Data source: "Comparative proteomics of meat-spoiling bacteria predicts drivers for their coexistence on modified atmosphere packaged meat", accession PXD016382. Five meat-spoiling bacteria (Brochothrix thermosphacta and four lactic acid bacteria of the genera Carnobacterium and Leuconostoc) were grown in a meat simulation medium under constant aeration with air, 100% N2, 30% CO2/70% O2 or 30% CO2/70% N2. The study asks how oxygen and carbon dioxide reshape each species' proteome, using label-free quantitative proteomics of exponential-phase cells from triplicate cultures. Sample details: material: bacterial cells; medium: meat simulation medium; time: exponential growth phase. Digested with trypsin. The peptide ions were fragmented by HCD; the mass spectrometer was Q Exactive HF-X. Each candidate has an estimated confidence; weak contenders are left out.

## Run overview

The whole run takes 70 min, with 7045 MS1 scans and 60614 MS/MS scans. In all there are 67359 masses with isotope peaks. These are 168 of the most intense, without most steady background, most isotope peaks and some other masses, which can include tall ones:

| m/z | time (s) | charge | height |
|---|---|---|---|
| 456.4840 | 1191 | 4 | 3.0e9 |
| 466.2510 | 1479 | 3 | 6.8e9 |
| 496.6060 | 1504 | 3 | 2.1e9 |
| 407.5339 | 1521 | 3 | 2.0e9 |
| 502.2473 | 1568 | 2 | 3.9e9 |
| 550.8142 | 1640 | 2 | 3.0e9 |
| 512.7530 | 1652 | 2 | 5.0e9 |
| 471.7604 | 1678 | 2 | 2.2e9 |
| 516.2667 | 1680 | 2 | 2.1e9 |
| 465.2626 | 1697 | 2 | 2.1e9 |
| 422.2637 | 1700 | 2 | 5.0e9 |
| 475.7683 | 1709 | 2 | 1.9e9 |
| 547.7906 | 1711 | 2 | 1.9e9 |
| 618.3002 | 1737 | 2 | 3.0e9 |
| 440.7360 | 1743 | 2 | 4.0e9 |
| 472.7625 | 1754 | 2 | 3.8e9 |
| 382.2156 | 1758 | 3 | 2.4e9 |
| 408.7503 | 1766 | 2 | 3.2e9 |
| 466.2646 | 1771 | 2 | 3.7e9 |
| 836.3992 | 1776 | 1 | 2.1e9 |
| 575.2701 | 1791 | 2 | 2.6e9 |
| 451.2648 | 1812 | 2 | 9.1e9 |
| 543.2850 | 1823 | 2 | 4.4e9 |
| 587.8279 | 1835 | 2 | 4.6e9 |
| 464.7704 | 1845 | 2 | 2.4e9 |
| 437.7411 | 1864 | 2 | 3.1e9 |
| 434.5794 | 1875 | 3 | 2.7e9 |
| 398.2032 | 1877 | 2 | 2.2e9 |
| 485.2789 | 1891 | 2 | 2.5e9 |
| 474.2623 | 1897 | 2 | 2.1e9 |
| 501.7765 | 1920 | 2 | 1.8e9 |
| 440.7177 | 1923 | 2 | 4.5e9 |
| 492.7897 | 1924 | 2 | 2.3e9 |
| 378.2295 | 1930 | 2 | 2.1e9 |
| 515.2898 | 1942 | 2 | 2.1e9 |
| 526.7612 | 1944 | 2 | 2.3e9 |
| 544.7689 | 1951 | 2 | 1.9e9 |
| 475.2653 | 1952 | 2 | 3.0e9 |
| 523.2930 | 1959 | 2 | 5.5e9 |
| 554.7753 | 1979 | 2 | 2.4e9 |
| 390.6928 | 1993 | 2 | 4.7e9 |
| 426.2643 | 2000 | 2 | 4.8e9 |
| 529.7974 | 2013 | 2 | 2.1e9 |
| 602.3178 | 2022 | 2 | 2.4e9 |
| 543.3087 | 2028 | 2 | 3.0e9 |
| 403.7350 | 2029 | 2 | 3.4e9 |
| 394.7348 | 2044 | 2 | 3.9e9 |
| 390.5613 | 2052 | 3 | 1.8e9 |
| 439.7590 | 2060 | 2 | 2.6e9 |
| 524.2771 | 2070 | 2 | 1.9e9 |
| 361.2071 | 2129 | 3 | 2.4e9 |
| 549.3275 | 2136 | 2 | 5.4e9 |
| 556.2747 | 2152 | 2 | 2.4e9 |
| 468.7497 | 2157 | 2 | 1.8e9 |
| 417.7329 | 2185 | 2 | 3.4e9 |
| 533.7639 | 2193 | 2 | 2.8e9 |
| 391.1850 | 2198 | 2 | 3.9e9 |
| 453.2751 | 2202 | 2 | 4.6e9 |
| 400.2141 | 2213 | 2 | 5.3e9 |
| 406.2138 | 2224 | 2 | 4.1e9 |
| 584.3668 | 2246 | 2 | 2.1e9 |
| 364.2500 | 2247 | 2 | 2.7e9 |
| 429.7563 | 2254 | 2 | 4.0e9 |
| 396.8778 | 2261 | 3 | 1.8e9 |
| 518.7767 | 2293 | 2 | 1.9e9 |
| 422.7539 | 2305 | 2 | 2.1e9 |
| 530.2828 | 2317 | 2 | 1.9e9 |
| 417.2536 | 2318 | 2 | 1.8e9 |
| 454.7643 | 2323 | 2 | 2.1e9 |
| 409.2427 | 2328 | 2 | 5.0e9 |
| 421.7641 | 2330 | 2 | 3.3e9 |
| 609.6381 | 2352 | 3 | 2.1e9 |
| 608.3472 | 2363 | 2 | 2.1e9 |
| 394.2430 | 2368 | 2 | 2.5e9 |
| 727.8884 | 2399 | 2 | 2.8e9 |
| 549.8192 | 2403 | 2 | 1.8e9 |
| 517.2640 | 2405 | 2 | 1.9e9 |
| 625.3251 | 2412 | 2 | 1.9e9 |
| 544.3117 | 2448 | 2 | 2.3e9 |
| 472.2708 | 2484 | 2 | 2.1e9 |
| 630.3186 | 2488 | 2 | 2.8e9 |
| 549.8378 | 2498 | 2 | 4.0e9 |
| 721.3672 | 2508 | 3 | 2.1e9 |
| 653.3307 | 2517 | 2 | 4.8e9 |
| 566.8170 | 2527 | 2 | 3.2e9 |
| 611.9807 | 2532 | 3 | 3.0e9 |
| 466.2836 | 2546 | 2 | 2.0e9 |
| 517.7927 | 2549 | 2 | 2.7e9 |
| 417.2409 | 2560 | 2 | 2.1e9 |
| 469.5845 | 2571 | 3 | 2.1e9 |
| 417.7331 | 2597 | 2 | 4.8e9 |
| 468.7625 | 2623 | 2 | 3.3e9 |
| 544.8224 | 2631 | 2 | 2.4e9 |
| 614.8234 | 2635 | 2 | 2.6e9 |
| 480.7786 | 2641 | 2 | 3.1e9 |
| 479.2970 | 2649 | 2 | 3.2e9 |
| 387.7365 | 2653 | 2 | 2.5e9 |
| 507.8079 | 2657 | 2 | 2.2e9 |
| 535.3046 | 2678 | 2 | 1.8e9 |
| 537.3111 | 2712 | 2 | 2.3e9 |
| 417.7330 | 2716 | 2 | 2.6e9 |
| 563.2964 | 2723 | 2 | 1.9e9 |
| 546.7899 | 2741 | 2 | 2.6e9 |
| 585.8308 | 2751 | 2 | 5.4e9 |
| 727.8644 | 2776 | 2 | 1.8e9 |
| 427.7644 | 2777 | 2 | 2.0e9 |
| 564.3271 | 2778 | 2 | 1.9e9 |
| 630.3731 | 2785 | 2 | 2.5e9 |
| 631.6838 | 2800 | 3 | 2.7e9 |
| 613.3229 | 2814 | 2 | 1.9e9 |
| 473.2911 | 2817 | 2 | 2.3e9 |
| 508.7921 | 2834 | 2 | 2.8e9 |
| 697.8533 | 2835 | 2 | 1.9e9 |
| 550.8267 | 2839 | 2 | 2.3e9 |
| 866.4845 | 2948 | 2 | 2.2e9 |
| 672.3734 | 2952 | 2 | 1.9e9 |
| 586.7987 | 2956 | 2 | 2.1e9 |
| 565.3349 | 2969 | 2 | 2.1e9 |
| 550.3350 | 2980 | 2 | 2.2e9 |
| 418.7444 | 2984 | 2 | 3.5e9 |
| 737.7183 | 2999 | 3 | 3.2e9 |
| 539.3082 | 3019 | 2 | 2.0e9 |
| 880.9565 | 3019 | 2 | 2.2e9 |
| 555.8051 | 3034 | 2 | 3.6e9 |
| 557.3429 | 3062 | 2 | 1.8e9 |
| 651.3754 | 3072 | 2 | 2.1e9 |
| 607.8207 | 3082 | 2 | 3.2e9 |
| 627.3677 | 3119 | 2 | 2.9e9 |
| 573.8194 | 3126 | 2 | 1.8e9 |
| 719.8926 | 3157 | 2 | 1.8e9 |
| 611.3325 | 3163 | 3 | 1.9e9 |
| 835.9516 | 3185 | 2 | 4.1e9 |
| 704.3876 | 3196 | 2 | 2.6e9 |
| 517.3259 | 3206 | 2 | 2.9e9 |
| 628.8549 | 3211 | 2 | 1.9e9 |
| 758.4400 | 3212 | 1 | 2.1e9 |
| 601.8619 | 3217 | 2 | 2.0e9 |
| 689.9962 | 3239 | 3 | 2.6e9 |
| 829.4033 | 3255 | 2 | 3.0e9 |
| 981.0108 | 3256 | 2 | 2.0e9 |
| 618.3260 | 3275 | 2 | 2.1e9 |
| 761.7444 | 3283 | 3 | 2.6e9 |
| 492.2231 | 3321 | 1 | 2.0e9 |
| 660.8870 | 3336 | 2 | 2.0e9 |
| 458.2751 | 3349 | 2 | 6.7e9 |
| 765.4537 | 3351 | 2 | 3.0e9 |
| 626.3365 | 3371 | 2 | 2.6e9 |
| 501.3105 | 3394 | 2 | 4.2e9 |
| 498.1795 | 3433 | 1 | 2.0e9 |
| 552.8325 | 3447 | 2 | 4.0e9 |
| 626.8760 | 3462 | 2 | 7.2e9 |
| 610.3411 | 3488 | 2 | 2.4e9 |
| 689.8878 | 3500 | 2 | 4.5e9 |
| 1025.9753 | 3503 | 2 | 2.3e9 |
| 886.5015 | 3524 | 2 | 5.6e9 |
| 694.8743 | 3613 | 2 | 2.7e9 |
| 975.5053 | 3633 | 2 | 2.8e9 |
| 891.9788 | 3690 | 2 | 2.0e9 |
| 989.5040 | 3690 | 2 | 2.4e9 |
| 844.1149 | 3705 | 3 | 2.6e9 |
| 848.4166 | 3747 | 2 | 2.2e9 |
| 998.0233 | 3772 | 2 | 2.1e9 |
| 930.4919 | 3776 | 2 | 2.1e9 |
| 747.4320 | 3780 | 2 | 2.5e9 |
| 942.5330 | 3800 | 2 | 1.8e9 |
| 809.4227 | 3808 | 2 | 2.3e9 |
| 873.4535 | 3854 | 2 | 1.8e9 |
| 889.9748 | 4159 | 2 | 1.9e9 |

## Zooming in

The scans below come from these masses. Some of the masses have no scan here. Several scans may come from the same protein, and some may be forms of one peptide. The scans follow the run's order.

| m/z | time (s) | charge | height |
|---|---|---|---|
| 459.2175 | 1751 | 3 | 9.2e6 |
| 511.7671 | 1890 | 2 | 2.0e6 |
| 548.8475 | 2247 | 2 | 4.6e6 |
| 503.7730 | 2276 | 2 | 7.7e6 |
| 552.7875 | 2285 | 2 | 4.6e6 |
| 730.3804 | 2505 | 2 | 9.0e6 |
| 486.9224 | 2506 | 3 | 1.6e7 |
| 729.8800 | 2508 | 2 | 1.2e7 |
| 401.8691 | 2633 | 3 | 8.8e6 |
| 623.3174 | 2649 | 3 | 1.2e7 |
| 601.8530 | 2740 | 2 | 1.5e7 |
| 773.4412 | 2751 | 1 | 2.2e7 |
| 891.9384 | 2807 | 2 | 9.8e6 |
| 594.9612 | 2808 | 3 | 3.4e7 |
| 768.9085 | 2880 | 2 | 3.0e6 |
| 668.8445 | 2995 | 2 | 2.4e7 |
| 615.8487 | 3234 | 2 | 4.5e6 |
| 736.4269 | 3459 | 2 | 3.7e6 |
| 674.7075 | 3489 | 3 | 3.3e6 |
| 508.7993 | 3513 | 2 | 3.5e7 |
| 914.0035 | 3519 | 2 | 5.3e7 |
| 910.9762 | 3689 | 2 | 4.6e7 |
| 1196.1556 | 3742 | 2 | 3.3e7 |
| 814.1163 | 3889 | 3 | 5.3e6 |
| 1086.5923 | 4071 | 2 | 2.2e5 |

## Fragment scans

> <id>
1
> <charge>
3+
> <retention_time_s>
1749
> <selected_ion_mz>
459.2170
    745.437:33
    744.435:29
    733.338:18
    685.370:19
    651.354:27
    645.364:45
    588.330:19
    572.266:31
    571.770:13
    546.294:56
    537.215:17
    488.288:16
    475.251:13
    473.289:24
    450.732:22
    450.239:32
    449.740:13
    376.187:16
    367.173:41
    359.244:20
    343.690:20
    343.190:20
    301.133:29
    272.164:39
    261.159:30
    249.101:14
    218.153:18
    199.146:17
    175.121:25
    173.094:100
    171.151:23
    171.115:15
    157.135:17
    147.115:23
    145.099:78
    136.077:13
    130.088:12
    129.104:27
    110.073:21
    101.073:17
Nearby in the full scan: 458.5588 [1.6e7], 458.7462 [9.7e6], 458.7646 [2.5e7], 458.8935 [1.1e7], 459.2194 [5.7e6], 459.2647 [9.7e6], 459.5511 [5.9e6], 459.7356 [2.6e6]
Proposed peptide: TNQDEHYELAR [0.90]
Peak labels: y9-NH3(2+) (572.266) | y5 (651.354) | y1 (175.121) | imm. H (110.073) | y3 (359.244) | y4 (488.288) | imm. Y (136.077) | y9-H2O(2+) (571.770)

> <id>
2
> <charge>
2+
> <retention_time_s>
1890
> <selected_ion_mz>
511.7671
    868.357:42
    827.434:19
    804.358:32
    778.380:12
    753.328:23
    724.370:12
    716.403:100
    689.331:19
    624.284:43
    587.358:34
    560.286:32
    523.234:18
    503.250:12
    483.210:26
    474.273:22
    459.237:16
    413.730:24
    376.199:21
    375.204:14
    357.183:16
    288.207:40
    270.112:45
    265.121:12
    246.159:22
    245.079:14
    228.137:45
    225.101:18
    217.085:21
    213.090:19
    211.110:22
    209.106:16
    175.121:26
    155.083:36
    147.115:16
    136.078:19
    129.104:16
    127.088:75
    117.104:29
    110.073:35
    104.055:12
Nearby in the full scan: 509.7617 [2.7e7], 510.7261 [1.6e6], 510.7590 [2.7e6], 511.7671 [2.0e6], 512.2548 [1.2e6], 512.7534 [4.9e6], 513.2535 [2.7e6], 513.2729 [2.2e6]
Proposed peptide: VSVLQSDM(+15.99)K [0.45]
Peak labels: y1 (147.115) | y1-H2O (129.104) | prec-NH3(2+) (503.250) | imm. M (104.055)

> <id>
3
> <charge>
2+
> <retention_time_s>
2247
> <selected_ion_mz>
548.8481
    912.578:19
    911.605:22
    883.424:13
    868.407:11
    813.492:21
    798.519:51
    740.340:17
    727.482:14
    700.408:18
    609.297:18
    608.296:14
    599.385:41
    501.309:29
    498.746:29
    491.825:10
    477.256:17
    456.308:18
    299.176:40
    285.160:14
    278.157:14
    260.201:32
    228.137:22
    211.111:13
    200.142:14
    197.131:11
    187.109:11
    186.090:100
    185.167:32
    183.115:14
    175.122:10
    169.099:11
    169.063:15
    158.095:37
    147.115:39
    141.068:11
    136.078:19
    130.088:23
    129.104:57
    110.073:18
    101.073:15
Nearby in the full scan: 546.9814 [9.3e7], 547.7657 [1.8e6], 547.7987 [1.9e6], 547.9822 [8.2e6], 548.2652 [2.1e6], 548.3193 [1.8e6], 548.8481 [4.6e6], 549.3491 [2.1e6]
Proposed peptide: NAIAKPLEIK [0.99]
Peak labels: b2 (186.090) | y1-H2O (129.104) | y7 (798.519) | y5 (599.385) | b3 (299.176) | y1 (147.115) | a2 (158.095) | y2 (260.201) | y1-NH3 (130.088) | y8 (911.605) | y8(2+) (456.308) | b2-NH3 (169.063) | y6 (727.482) | int. AK (200.142) | y9(2+) (491.825)

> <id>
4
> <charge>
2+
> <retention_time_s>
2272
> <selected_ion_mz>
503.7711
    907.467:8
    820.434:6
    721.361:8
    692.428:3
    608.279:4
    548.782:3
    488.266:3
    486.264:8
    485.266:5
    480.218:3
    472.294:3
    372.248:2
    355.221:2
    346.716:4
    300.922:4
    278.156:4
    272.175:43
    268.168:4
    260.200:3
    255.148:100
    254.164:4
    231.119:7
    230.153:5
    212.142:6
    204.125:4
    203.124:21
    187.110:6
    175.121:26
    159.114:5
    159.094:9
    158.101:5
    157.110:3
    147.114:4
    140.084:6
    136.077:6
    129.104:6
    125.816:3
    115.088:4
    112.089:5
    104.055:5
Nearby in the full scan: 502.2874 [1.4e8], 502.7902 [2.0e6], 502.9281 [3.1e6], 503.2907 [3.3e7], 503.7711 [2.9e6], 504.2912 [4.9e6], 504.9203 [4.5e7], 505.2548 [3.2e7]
Proposed peptide: VSVLQSDMK [0.99]
Peak labels: y6 (721.361) | y8 (907.467) | b2 (187.110) | y7 (820.434) | y1-H2O (129.104) | imm. M (104.055) | a2 (159.114) | y1 (147.114) | y5 (608.279) | y2 (278.156) | b3-H2O (268.168) | y4 (480.218)

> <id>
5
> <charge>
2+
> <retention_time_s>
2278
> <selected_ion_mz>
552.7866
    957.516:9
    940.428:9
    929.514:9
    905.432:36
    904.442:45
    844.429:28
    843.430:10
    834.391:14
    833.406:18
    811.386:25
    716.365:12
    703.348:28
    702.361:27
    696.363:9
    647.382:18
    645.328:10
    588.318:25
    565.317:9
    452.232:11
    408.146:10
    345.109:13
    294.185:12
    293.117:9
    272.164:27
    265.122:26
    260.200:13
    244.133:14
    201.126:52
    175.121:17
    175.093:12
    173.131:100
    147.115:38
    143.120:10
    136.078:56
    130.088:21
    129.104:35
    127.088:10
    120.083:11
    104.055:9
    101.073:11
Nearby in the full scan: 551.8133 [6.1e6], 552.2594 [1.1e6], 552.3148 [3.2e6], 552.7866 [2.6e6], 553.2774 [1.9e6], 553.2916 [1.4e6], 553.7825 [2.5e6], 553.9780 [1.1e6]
Proposed peptide: SIAMNGLQDR [0.99]
Peak labels: a2 (173.131) | b2 (201.126) | y8 (904.442) | b3 (272.164) | y6 (702.361) | y5 (588.318) | y7 (833.406) | y1 (175.121) | imm. Q (101.073) | imm. M (104.055)

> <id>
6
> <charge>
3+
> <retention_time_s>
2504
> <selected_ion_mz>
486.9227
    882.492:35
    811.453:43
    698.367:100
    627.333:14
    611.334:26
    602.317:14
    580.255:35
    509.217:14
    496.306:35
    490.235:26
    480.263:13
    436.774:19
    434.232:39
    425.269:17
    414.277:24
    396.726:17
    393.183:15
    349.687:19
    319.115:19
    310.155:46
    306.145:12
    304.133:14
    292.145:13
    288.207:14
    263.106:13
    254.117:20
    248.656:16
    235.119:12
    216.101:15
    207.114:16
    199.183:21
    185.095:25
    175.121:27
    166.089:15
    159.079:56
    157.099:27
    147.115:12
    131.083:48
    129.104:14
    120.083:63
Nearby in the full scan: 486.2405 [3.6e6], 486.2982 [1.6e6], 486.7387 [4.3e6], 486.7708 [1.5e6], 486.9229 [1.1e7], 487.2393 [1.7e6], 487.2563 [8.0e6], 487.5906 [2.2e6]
Proposed peptide: ASPSSFAISDAHLR [0.99]
Peak labels: y6 (698.367) | imm. F (120.083) | b2 (159.079) | a2 (131.083) | y7 (811.453) | y12(3+) (434.232) | y8 (882.492) | y4 (496.306) | y1 (175.121) | int. SP-CO (157.099) | y5 (611.334) | int. PSSFA (490.235) | int. SP (185.095) | y6(2+) (349.687) | y3 (425.269) | y4(2+) (248.656) | int. SSFA (393.183) | y11(2+) (602.317) | y2 (288.207)

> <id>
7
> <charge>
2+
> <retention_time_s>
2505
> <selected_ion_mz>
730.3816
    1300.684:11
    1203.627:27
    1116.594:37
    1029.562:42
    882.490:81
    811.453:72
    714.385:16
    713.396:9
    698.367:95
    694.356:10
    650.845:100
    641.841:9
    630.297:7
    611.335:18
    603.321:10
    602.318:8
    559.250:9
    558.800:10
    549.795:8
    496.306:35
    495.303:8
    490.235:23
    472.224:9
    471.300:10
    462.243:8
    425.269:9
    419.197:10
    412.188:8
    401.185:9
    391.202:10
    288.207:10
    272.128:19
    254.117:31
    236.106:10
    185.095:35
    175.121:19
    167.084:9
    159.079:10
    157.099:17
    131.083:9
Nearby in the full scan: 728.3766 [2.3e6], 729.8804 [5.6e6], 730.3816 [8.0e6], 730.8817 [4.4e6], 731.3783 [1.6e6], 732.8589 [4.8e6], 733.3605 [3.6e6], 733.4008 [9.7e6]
Proposed peptide: ASPSSFAISDAHLR as its M+1 isotope [0.99]
Peak labels: y12(2+) (650.845) | y6 (698.367) | y8 (882.490) | y7 (811.453) | y9 (1029.562) | y10 (1116.594) | y4 (496.306) | int. SP (185.095) | int. SPS-H2O (254.117) | y11 (1203.627) | int. PSSFA (490.235) | int. SPS (272.128) | y1 (175.121) | y5 (611.335) | int. SP-CO (157.099) | y12 (1300.684) | y13(2+) (694.356) | int. PSSFAI (603.321) | y2 (288.207) | b2 (159.079) | int. PSSF (419.197) | y10(2+) (558.800) | y3 (425.269) | int. SP-H2O (167.084) | y12-H2O(2+) (641.841) | a2 (131.083) | y11(2+) (602.318) | y10-H2O(2+) (549.795) | b5-H2O (412.188) | b7-H2O (630.297)

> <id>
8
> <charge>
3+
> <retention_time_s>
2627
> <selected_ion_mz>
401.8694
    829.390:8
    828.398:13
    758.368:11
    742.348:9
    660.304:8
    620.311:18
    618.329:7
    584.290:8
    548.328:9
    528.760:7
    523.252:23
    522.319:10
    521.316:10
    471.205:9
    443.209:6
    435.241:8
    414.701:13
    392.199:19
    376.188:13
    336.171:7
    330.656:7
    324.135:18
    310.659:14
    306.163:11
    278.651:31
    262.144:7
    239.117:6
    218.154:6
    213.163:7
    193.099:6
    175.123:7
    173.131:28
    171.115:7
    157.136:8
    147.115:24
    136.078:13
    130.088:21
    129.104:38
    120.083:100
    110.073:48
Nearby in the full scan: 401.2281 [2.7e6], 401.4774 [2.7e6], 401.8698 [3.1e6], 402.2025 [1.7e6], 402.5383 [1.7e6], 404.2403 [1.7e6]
Proposed peptide: ADHFLPFNDK [0.99]
Peak labels: imm. F (120.083) | imm. H (110.073) | y1-H2O (129.104) | y1 (147.115) | y1-NH3 (130.088) | y5 (620.311) | b3 (324.135) | y5(2+) (310.659) | y3 (376.188) | b4 (471.205) | b5 (584.290) | y2 (262.144) | a4 (443.209)

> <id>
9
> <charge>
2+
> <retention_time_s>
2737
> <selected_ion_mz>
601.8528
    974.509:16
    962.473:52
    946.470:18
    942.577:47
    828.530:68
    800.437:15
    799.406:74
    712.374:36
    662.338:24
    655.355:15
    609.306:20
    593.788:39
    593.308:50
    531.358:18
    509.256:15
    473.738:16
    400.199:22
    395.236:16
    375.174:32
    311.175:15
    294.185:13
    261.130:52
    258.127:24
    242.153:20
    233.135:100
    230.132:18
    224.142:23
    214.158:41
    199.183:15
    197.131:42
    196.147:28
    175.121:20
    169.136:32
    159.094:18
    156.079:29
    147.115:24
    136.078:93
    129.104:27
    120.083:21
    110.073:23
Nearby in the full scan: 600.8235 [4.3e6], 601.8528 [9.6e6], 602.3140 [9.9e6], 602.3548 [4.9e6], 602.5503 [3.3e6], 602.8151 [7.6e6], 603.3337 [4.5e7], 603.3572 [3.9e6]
Proposed peptide: M(+15.99)INPTVGTIIK [0.90]
Peak labels: a2 (233.135) | y8 (828.530) | b2 (261.130) | y9 (942.577) | b2-CH4SO (197.131) | b3 (375.174) | y1-H2O (129.104) | y1 (147.115) | y5 (531.358) | b3-CH4SO (311.175)

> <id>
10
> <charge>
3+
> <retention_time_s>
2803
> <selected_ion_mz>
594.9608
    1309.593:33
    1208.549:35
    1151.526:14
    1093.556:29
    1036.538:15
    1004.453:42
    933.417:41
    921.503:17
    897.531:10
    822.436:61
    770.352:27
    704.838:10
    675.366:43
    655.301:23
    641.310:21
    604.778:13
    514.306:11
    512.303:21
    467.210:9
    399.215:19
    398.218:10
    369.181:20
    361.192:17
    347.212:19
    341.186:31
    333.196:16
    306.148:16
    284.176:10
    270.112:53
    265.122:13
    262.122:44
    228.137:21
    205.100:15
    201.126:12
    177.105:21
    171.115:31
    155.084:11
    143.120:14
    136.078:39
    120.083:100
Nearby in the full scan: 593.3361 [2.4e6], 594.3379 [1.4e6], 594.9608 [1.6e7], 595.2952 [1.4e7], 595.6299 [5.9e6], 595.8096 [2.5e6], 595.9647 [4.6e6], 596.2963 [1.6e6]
Proposed peptide: IGGFVTGFAYENENHK [0.99]
Peak labels: imm. F (120.083) | int. GGF (262.122) | y8 (1004.453) | y7 (933.417) | imm. Y (136.078) | y10 (1208.549) | y11 (1309.593) | b2 (171.115) | y6 (770.352) | y11(2+) (655.301) | y5 (641.310) | int. GF-CO (177.105) | b3 (228.137) | int. GGFV (361.192) | int. TGF (306.148) | int. GF (205.100) | y9 (1151.526) | a2 (143.120) | y10(2+) (604.778) | int. VT (201.126) | y2 (284.176) | y3 (398.218) | y12(2+) (704.838) | y7(2+) (467.210)

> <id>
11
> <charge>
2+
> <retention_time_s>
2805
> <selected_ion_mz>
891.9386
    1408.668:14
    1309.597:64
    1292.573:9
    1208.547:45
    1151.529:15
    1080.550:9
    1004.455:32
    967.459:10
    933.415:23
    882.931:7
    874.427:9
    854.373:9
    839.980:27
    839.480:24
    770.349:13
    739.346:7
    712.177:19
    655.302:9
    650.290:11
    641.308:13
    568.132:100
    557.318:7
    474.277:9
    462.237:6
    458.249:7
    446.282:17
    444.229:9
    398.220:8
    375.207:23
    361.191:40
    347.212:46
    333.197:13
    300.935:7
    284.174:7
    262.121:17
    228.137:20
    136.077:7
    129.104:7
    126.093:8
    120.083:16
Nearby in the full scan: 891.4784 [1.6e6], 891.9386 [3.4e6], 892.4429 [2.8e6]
Same neutral mass as scan 10, in a different charge state and at about the same time. Recurring here: that scan's y5, y6, y7, y8, y9, y10, y11 and y11(2+).
Proposed peptide: IGGFVTGFAYENENHK [0.99]
Peak labels: y11 (1309.597) | a4 (347.212) | y10 (1208.547) | int. GGFV (361.191) | y8 (1004.455) | b4 (375.207) | y7 (933.415) | b3 (228.137) | a5 (446.282) | int. GGF (262.121) | imm. F (120.083) | y9 (1151.529) | y12 (1408.668) | y6 (770.349) | y5 (641.308) | b5 (474.277) | y11-NH3 (1292.573) | y11(2+) (655.302) | y3 (398.220) | imm. Y (136.077) | prec-H2O(2+) (882.931) | b6-H2O (557.318) | y1-H2O (129.104) | y2 (284.174)

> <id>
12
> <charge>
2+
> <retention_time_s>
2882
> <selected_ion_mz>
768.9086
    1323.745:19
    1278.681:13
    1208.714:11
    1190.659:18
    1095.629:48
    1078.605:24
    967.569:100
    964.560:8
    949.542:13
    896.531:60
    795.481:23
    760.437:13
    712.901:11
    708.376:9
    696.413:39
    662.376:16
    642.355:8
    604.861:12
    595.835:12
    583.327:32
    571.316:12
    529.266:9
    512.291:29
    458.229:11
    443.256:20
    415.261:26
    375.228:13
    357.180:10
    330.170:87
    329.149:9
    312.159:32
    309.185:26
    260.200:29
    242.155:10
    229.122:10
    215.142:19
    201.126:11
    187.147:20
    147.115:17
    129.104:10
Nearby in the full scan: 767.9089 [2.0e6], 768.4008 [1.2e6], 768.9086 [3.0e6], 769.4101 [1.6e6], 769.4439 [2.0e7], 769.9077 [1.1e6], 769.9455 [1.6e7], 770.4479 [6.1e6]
Proposed peptide: TGSTPESGAAFTGIIK [0.90]
Peak labels: y2 (260.200) | y12 (1190.659) | y1 (147.115) | y12(2+) (595.835) | y1-H2O (129.104) | b4-H2O (329.149) | y10 (964.560)
Likely interfering peptide: LTDLQATVLAHDIK (2+, m/z 769.44): b2 (215.142) | b3 (330.170) | y3 (375.228) | b4 (443.256) | y4 (512.291) | b5 (571.316) | y5 (583.327) | b6 (642.355) | y6 (696.413) | y7 (795.481) | y8 (896.531) | y9 (967.569) | y10 (1095.629) | y11 (1208.714) | b12 (1278.681) | y12 (1323.745)

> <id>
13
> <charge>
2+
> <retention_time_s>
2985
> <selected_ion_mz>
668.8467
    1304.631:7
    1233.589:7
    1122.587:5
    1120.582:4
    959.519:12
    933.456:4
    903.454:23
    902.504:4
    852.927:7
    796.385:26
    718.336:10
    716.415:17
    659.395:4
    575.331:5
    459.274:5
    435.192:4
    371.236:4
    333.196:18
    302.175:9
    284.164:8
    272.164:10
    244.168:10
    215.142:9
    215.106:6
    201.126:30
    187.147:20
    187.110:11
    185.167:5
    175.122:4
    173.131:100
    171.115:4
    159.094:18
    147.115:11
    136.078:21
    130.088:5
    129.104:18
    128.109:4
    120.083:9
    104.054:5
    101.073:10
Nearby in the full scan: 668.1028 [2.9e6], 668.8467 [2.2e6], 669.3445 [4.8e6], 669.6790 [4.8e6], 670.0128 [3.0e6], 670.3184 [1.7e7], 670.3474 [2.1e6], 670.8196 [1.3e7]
Proposed peptide: DVYGWGTVVANR [0.99]
Peak labels: imm. Y (136.078) | imm. W (159.094) | y7 (716.415) | y9 (959.519) | a2 (187.110) | b2 (215.106) | y4 (459.274) | y10 (1122.587) | y1 (175.122) | y8 (902.504) | y6 (659.395) | int. TVVA (371.236) | b4 (435.192)
Likely interfering peptide: TVTIGVMAGDKNEDEIWK (3+, m/z 669.35): y1 (147.115) | b2 (201.126) | b3 (302.175) | y2 (333.196) | y4 (575.331) | y10 (1233.589) | y11 (1304.631)

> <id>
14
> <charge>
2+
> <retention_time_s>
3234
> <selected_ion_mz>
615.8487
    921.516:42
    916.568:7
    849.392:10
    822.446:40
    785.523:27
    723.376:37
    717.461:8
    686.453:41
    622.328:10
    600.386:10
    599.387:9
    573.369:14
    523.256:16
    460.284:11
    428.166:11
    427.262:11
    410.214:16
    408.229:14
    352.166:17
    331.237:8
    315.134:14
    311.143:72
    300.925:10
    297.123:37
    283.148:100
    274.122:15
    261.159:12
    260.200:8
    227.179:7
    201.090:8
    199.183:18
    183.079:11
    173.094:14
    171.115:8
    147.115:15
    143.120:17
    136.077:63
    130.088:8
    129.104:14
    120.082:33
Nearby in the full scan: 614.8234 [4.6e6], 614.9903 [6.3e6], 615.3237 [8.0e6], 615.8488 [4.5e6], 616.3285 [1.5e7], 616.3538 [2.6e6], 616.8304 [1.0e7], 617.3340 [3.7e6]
Proposed peptide: EANMVLIEAIK [0.99]
Peak labels: y6 (686.453) | b3-H2O (297.123) | y7 (785.523) | y1 (147.115) | b3 (315.134) | a2 (173.094) | y1-H2O (129.104) | y5 (573.369) | b2-H2O (183.079) | y4 (460.284) | int. LIEA (427.262) | b4-H2O (428.166) | y3 (331.237) | y1-NH3 (130.088) | b2 (201.090) | y2 (260.200) | y8 (916.568)
Likely interfering peptide: YFVVTVDFNK (2+, m/z 616.33): y2 (261.159) | b2 (311.143) | y3 (408.229) | b3 (410.214) | y4 (523.256) | y5 (622.328) | y6 (723.376) | y7 (822.446) | y8 (921.516)

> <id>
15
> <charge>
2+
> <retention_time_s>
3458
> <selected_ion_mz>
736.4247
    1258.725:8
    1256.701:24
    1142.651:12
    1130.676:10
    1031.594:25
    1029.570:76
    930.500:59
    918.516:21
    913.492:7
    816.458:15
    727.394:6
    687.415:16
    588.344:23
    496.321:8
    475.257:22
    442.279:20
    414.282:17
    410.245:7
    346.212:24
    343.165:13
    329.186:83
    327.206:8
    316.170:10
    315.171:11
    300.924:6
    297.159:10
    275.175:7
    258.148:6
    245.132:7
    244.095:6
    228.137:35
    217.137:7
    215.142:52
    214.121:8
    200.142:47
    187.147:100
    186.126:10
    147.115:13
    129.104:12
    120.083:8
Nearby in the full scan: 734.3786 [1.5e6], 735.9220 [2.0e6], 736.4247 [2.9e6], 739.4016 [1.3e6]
Proposed peptide: TLNIVNEVLEAQK as its M+1 isotope [0.99]
Peak labels: a2 (187.147) | b3 (329.186) | y9 (1029.570) | y8 (930.500) | b2 (215.142) | int. LN-CO (200.142) | int. LN (228.137) | y11 (1256.701) | y3 (346.212) | y5 (588.344) | y4 (475.257) | y6 (687.415) | y7 (816.458) | int. VNE (343.165) | y1 (147.115) | y10 (1142.651) | y1-H2O (129.104) | int. VN-CO (186.126) | int. NIV (327.206) | int. VN (214.121) | y2 (275.175) | int. NE (244.095) | y2-NH3 (258.148)

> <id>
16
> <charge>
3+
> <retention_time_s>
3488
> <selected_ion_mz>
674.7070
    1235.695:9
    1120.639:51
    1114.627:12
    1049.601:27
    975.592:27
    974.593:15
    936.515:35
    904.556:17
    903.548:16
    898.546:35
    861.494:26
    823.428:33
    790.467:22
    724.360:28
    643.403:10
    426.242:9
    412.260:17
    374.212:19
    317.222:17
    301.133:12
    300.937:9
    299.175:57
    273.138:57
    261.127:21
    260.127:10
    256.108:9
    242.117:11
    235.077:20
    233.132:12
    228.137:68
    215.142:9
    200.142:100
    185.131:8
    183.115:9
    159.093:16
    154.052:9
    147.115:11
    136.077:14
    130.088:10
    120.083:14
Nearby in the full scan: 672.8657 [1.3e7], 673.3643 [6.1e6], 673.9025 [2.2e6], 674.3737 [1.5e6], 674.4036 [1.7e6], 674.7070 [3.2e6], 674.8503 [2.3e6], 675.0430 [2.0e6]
Proposed peptide: NWPYLINPNHLTIEGLK [0.90]
Peak labels: a2 (273.138) | y15(2+) (861.494) | y3 (317.222) | imm. W (159.093) | imm. Y (136.077) | b2 (301.133) | y1 (147.115) | y1-NH3 (130.088) | y11 (1235.695)

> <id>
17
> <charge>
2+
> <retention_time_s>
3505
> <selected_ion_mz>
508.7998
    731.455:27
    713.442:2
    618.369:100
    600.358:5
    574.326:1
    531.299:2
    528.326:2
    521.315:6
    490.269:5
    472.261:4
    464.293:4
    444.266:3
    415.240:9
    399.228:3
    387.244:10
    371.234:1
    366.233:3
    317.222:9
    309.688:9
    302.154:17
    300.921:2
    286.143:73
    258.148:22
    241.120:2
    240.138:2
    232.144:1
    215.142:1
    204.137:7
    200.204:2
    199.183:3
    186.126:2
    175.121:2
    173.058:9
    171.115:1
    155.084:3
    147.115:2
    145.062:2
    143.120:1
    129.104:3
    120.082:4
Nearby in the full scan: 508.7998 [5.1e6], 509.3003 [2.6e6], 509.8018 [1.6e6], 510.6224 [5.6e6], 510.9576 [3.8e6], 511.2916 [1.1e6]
Proposed peptide: DGLLPGFLGK [0.99]
Peak labels: y6 (618.369) | b3 (286.143) | y7 (731.455) | a3 (258.148) | int. PGF (302.154) | int. LPGF (415.240) | b2 (173.058) | y3 (317.222) | y6(2+) (309.688) | y2 (204.137) | y5 (521.315) | imm. F (120.082) | y4 (464.293) | int. PGFLG (472.261) | b4 (399.228) | y1-H2O (129.104) | int. PG (155.084) | y7(2+) (366.233) | y1 (147.115) | y2-H2O (186.126) | a2 (145.062) | int. GL-CO (143.120) | a4 (371.234) | int. GL (171.115)

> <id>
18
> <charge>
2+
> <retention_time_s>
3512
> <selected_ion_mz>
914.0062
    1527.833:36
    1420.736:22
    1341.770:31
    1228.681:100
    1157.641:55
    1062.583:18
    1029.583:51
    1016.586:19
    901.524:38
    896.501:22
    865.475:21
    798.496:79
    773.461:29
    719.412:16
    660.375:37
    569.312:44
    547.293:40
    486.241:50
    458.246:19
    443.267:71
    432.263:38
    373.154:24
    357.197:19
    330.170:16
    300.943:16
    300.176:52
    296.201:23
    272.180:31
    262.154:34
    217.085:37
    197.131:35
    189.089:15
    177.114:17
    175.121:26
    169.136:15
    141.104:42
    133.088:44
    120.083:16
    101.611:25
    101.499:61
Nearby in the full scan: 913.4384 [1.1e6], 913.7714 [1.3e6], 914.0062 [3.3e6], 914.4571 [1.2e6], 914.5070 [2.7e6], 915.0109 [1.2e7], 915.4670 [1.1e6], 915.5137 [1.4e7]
Proposed peptide: LWGEIAQQQIIDAVSR [0.99]
Peak labels: y11 (1228.681) | y10 (1157.641) | b2 (300.176) | y9 (1029.583) | b4 (486.241) | y5 (547.293) | y8 (901.524) | y4 (432.263) | y6 (660.375) | y14 (1527.833) | y2 (262.154) | y12 (1341.770) | a2 (272.180) | y7 (773.461) | y1 (175.121) | int. WGE (373.154) | b3 (357.197) | a4 (458.246)

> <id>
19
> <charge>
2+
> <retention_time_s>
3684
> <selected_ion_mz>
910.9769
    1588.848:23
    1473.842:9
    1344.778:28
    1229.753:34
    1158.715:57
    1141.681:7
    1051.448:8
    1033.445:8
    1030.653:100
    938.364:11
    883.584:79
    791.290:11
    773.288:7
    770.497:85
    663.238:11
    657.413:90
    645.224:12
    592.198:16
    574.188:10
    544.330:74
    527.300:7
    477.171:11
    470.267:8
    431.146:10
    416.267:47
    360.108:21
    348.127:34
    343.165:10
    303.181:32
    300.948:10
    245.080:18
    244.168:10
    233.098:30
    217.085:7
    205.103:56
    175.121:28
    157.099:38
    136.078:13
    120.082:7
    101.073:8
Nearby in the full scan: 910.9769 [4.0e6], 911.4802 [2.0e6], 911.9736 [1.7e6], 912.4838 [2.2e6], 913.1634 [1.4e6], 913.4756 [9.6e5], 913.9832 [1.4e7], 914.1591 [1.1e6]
Proposed peptide: TMDEDAQFLLLQLQR [0.99]
Peak labels: y8 (1030.653) | y5 (657.413) | y6 (770.497) | y7 (883.584) | y4 (544.330) | y9 (1158.715) | a2 (205.103) | y3 (416.267) | b3 (348.127) | y10 (1229.753) | y2 (303.181) | b2 (233.098) | y1 (175.121) | y11 (1344.778) | y13 (1588.848) | int. DED (360.108) | int. DE (245.080) | b5 (592.198) | b6-H2O (645.224) | b4 (477.171) | b6 (663.238) | b8 (938.364) | b7 (791.290) | b5-H2O (574.188) | int. DEDA (431.146) | imm. Q (101.073) | b9 (1051.448) | b9-H2O (1033.445) | y4-NH3 (527.300) | int. DE-CO (217.085) | b7-H2O (773.288) | imm. F (120.082) | y9-NH3 (1141.681)

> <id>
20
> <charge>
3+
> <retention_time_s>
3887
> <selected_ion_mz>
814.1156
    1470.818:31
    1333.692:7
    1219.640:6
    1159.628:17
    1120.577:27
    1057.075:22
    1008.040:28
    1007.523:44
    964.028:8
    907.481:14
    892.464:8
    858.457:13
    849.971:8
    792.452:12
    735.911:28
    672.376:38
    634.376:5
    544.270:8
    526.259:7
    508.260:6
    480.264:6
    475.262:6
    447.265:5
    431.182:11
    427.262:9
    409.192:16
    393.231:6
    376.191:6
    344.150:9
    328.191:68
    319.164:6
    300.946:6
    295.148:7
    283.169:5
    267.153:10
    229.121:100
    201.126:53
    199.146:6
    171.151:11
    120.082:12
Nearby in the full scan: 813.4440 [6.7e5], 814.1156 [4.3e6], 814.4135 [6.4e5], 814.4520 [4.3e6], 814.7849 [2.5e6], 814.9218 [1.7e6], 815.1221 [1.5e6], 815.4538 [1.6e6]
Proposed peptide: DLVVSLDDLPTISTLWPQKGDK [0.99]
Peak labels: b2 (229.121) | b3 (328.191) | a2 (201.126) | y6 (672.376) | y13 (1470.818) | y13(2+) (735.911) | y19(2+) (1057.075) | y10 (1159.628) | y16(2+) (907.481) | y7 (858.457) | y14(2+) (792.452) | int. SLDD (431.182) | int. VV-CO (171.151) | int. LDD (344.150) | b4 (427.262) | y15(2+) (849.971) | y17(2+) (964.028) | int. VV (199.146) | y3 (319.164) | y4 (447.265)
Likely interfering peptide: FFNVLDEEAGLAFR (2+, m/z 814.42): b2 (295.148) | y3 (393.231) | b3 (409.192) | b4 (508.260) | y6 (634.376) | y8 (892.464) | y10 (1120.577) | y11 (1219.640) | y12 (1333.692)

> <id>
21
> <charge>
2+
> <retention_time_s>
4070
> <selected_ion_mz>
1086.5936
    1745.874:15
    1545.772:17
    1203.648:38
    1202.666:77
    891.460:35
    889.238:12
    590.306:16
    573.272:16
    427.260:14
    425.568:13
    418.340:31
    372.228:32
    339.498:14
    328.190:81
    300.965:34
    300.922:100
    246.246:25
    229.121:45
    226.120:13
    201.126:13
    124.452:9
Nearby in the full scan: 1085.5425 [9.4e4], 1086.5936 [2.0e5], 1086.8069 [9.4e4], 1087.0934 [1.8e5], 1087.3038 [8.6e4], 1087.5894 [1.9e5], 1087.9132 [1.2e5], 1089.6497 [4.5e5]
Proposed peptide: DLVVSLDDLPTISTLW(+31.99)PQK [0.40]
Peak labels: b3 (328.190) | y10 (1202.666) | b2 (229.121) | y7 (891.460) | y3 (372.228) | y13 (1545.772) | y4-NH3 (573.272) | y4 (590.306) | y15 (1745.874) | b4 (427.260) | a2 (201.126) | int. PQ (226.120)

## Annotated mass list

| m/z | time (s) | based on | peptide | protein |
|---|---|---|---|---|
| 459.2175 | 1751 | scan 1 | TNQDEHYELAR | COG4123: Predicted O-methyltransferase (A0A9Q3T0E8) |
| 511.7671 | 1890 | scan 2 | VSVLQSDM(+15.99)K (only a guess) | COG4123: Predicted O-methyltransferase (A0A9Q3T0E8), if the peptide is right |
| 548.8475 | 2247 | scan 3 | NAIAKPLEIK | D-alanyl-D-alanine carboxypeptidase (A0A9Q3SXW5) |
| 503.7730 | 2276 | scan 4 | VSVLQSDMK | COG4123: Predicted O-methyltransferase (A0A9Q3T0E8) |
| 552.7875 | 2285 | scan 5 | SIAMNGLQDR | COG4123: Predicted O-methyltransferase (A0A9Q3T0E8) |
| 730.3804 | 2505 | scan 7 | ASPSSFAISDAHLR as its M+1 isotope | Amino acid transporter (A0ABM9V0P4) |
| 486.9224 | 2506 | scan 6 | ASPSSFAISDAHLR | Amino acid transporter (A0ABM9V0P4) |
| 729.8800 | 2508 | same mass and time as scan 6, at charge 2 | ASPSSFAISDAHLR | Amino acid transporter (A0ABM9V0P4) |
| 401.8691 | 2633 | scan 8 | ADHFLPFNDK | RNA-binding protein (A0A9Q3SY95) |
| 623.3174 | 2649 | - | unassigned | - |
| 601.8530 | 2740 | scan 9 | M(+15.99)INPTVGTIIK | RNA-binding protein (A0A9Q3SY95) |
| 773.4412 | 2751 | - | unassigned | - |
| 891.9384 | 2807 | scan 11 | IGGFVTGFAYENENHK | RNA-binding protein (A0A9Q3SY95) |
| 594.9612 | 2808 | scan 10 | IGGFVTGFAYENENHK | RNA-binding protein (A0A9Q3SY95) |
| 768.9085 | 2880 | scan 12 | TGSTPESGAAFTGIIK | D-alanyl-D-alanine carboxypeptidase (A0A9Q3SXW5) |
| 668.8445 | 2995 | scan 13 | DVYGWGTVVANR | RNA-binding protein (A0A9Q3SY95) |
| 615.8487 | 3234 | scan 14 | EANMVLIEAIK | COG4123: Predicted O-methyltransferase (A0A9Q3T0E8) |
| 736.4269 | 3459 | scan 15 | TLNIVNEVLEAQK as its M+1 isotope | D-alanyl-D-alanine carboxypeptidase (A0A9Q3SXW5) |
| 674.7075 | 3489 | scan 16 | NWPYLINPNHLTIEGLK | D-alanyl-D-alanine carboxypeptidase (A0A9Q3SXW5) |
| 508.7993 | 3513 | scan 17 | DGLLPGFLGK | Amino acid transporter (A0ABM9V0P4) |
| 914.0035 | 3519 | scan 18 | LWGEIAQQQIIDAVSR | RNA-binding protein (A0A9Q3SY95) |
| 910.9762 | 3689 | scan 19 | TMDEDAQFLLLQLQR | RNA-binding protein (A0A9Q3SY95) |
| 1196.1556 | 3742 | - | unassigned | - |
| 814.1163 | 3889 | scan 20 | DLVVSLDDLPTISTLWPQKGDK | RNA-binding protein (A0A9Q3SY95) |
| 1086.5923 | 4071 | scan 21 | DLVVSLDDLPTISTLW(+31.99)PQK (only a guess) | RNA-binding protein (A0A9Q3SY95), if the peptide is right |

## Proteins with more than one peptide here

- Scans 1, 4, 5 and 14: 4 peptides of COG4123: Predicted O-methyltransferase (C122C_1237, A0A9Q3T0E8). These scans cover residues 90-108, 137-147 and 207-217 of its 253 residues. Scan 2 may belong here too.
- Scans 3, 12, 15 and 16: 4 peptides of D-alanyl-D-alanine carboxypeptidase (C122C_0781, A0A9Q3SXW5). These scans cover residues 24-33, 239-271 and 298-310 of its 420 residues.
- Scans 6, 7 and 17: 2 peptides of Amino acid transporter (C122C_1961, A0ABM9V0P4). These scans cover residues 14-27 and 347-356 of its 476 residues.
- Scans 8, 9, 10, 11, 13, 18, 19 and 20: 7 peptides of RNA-binding protein (KIJ12_07840, A0A9Q3SY95). These scans cover residues 1-11, 44-59, 72-83, 98-119, 132-147, 221-235 and 237-246 of its 288 residues. Scan 21 may belong here too.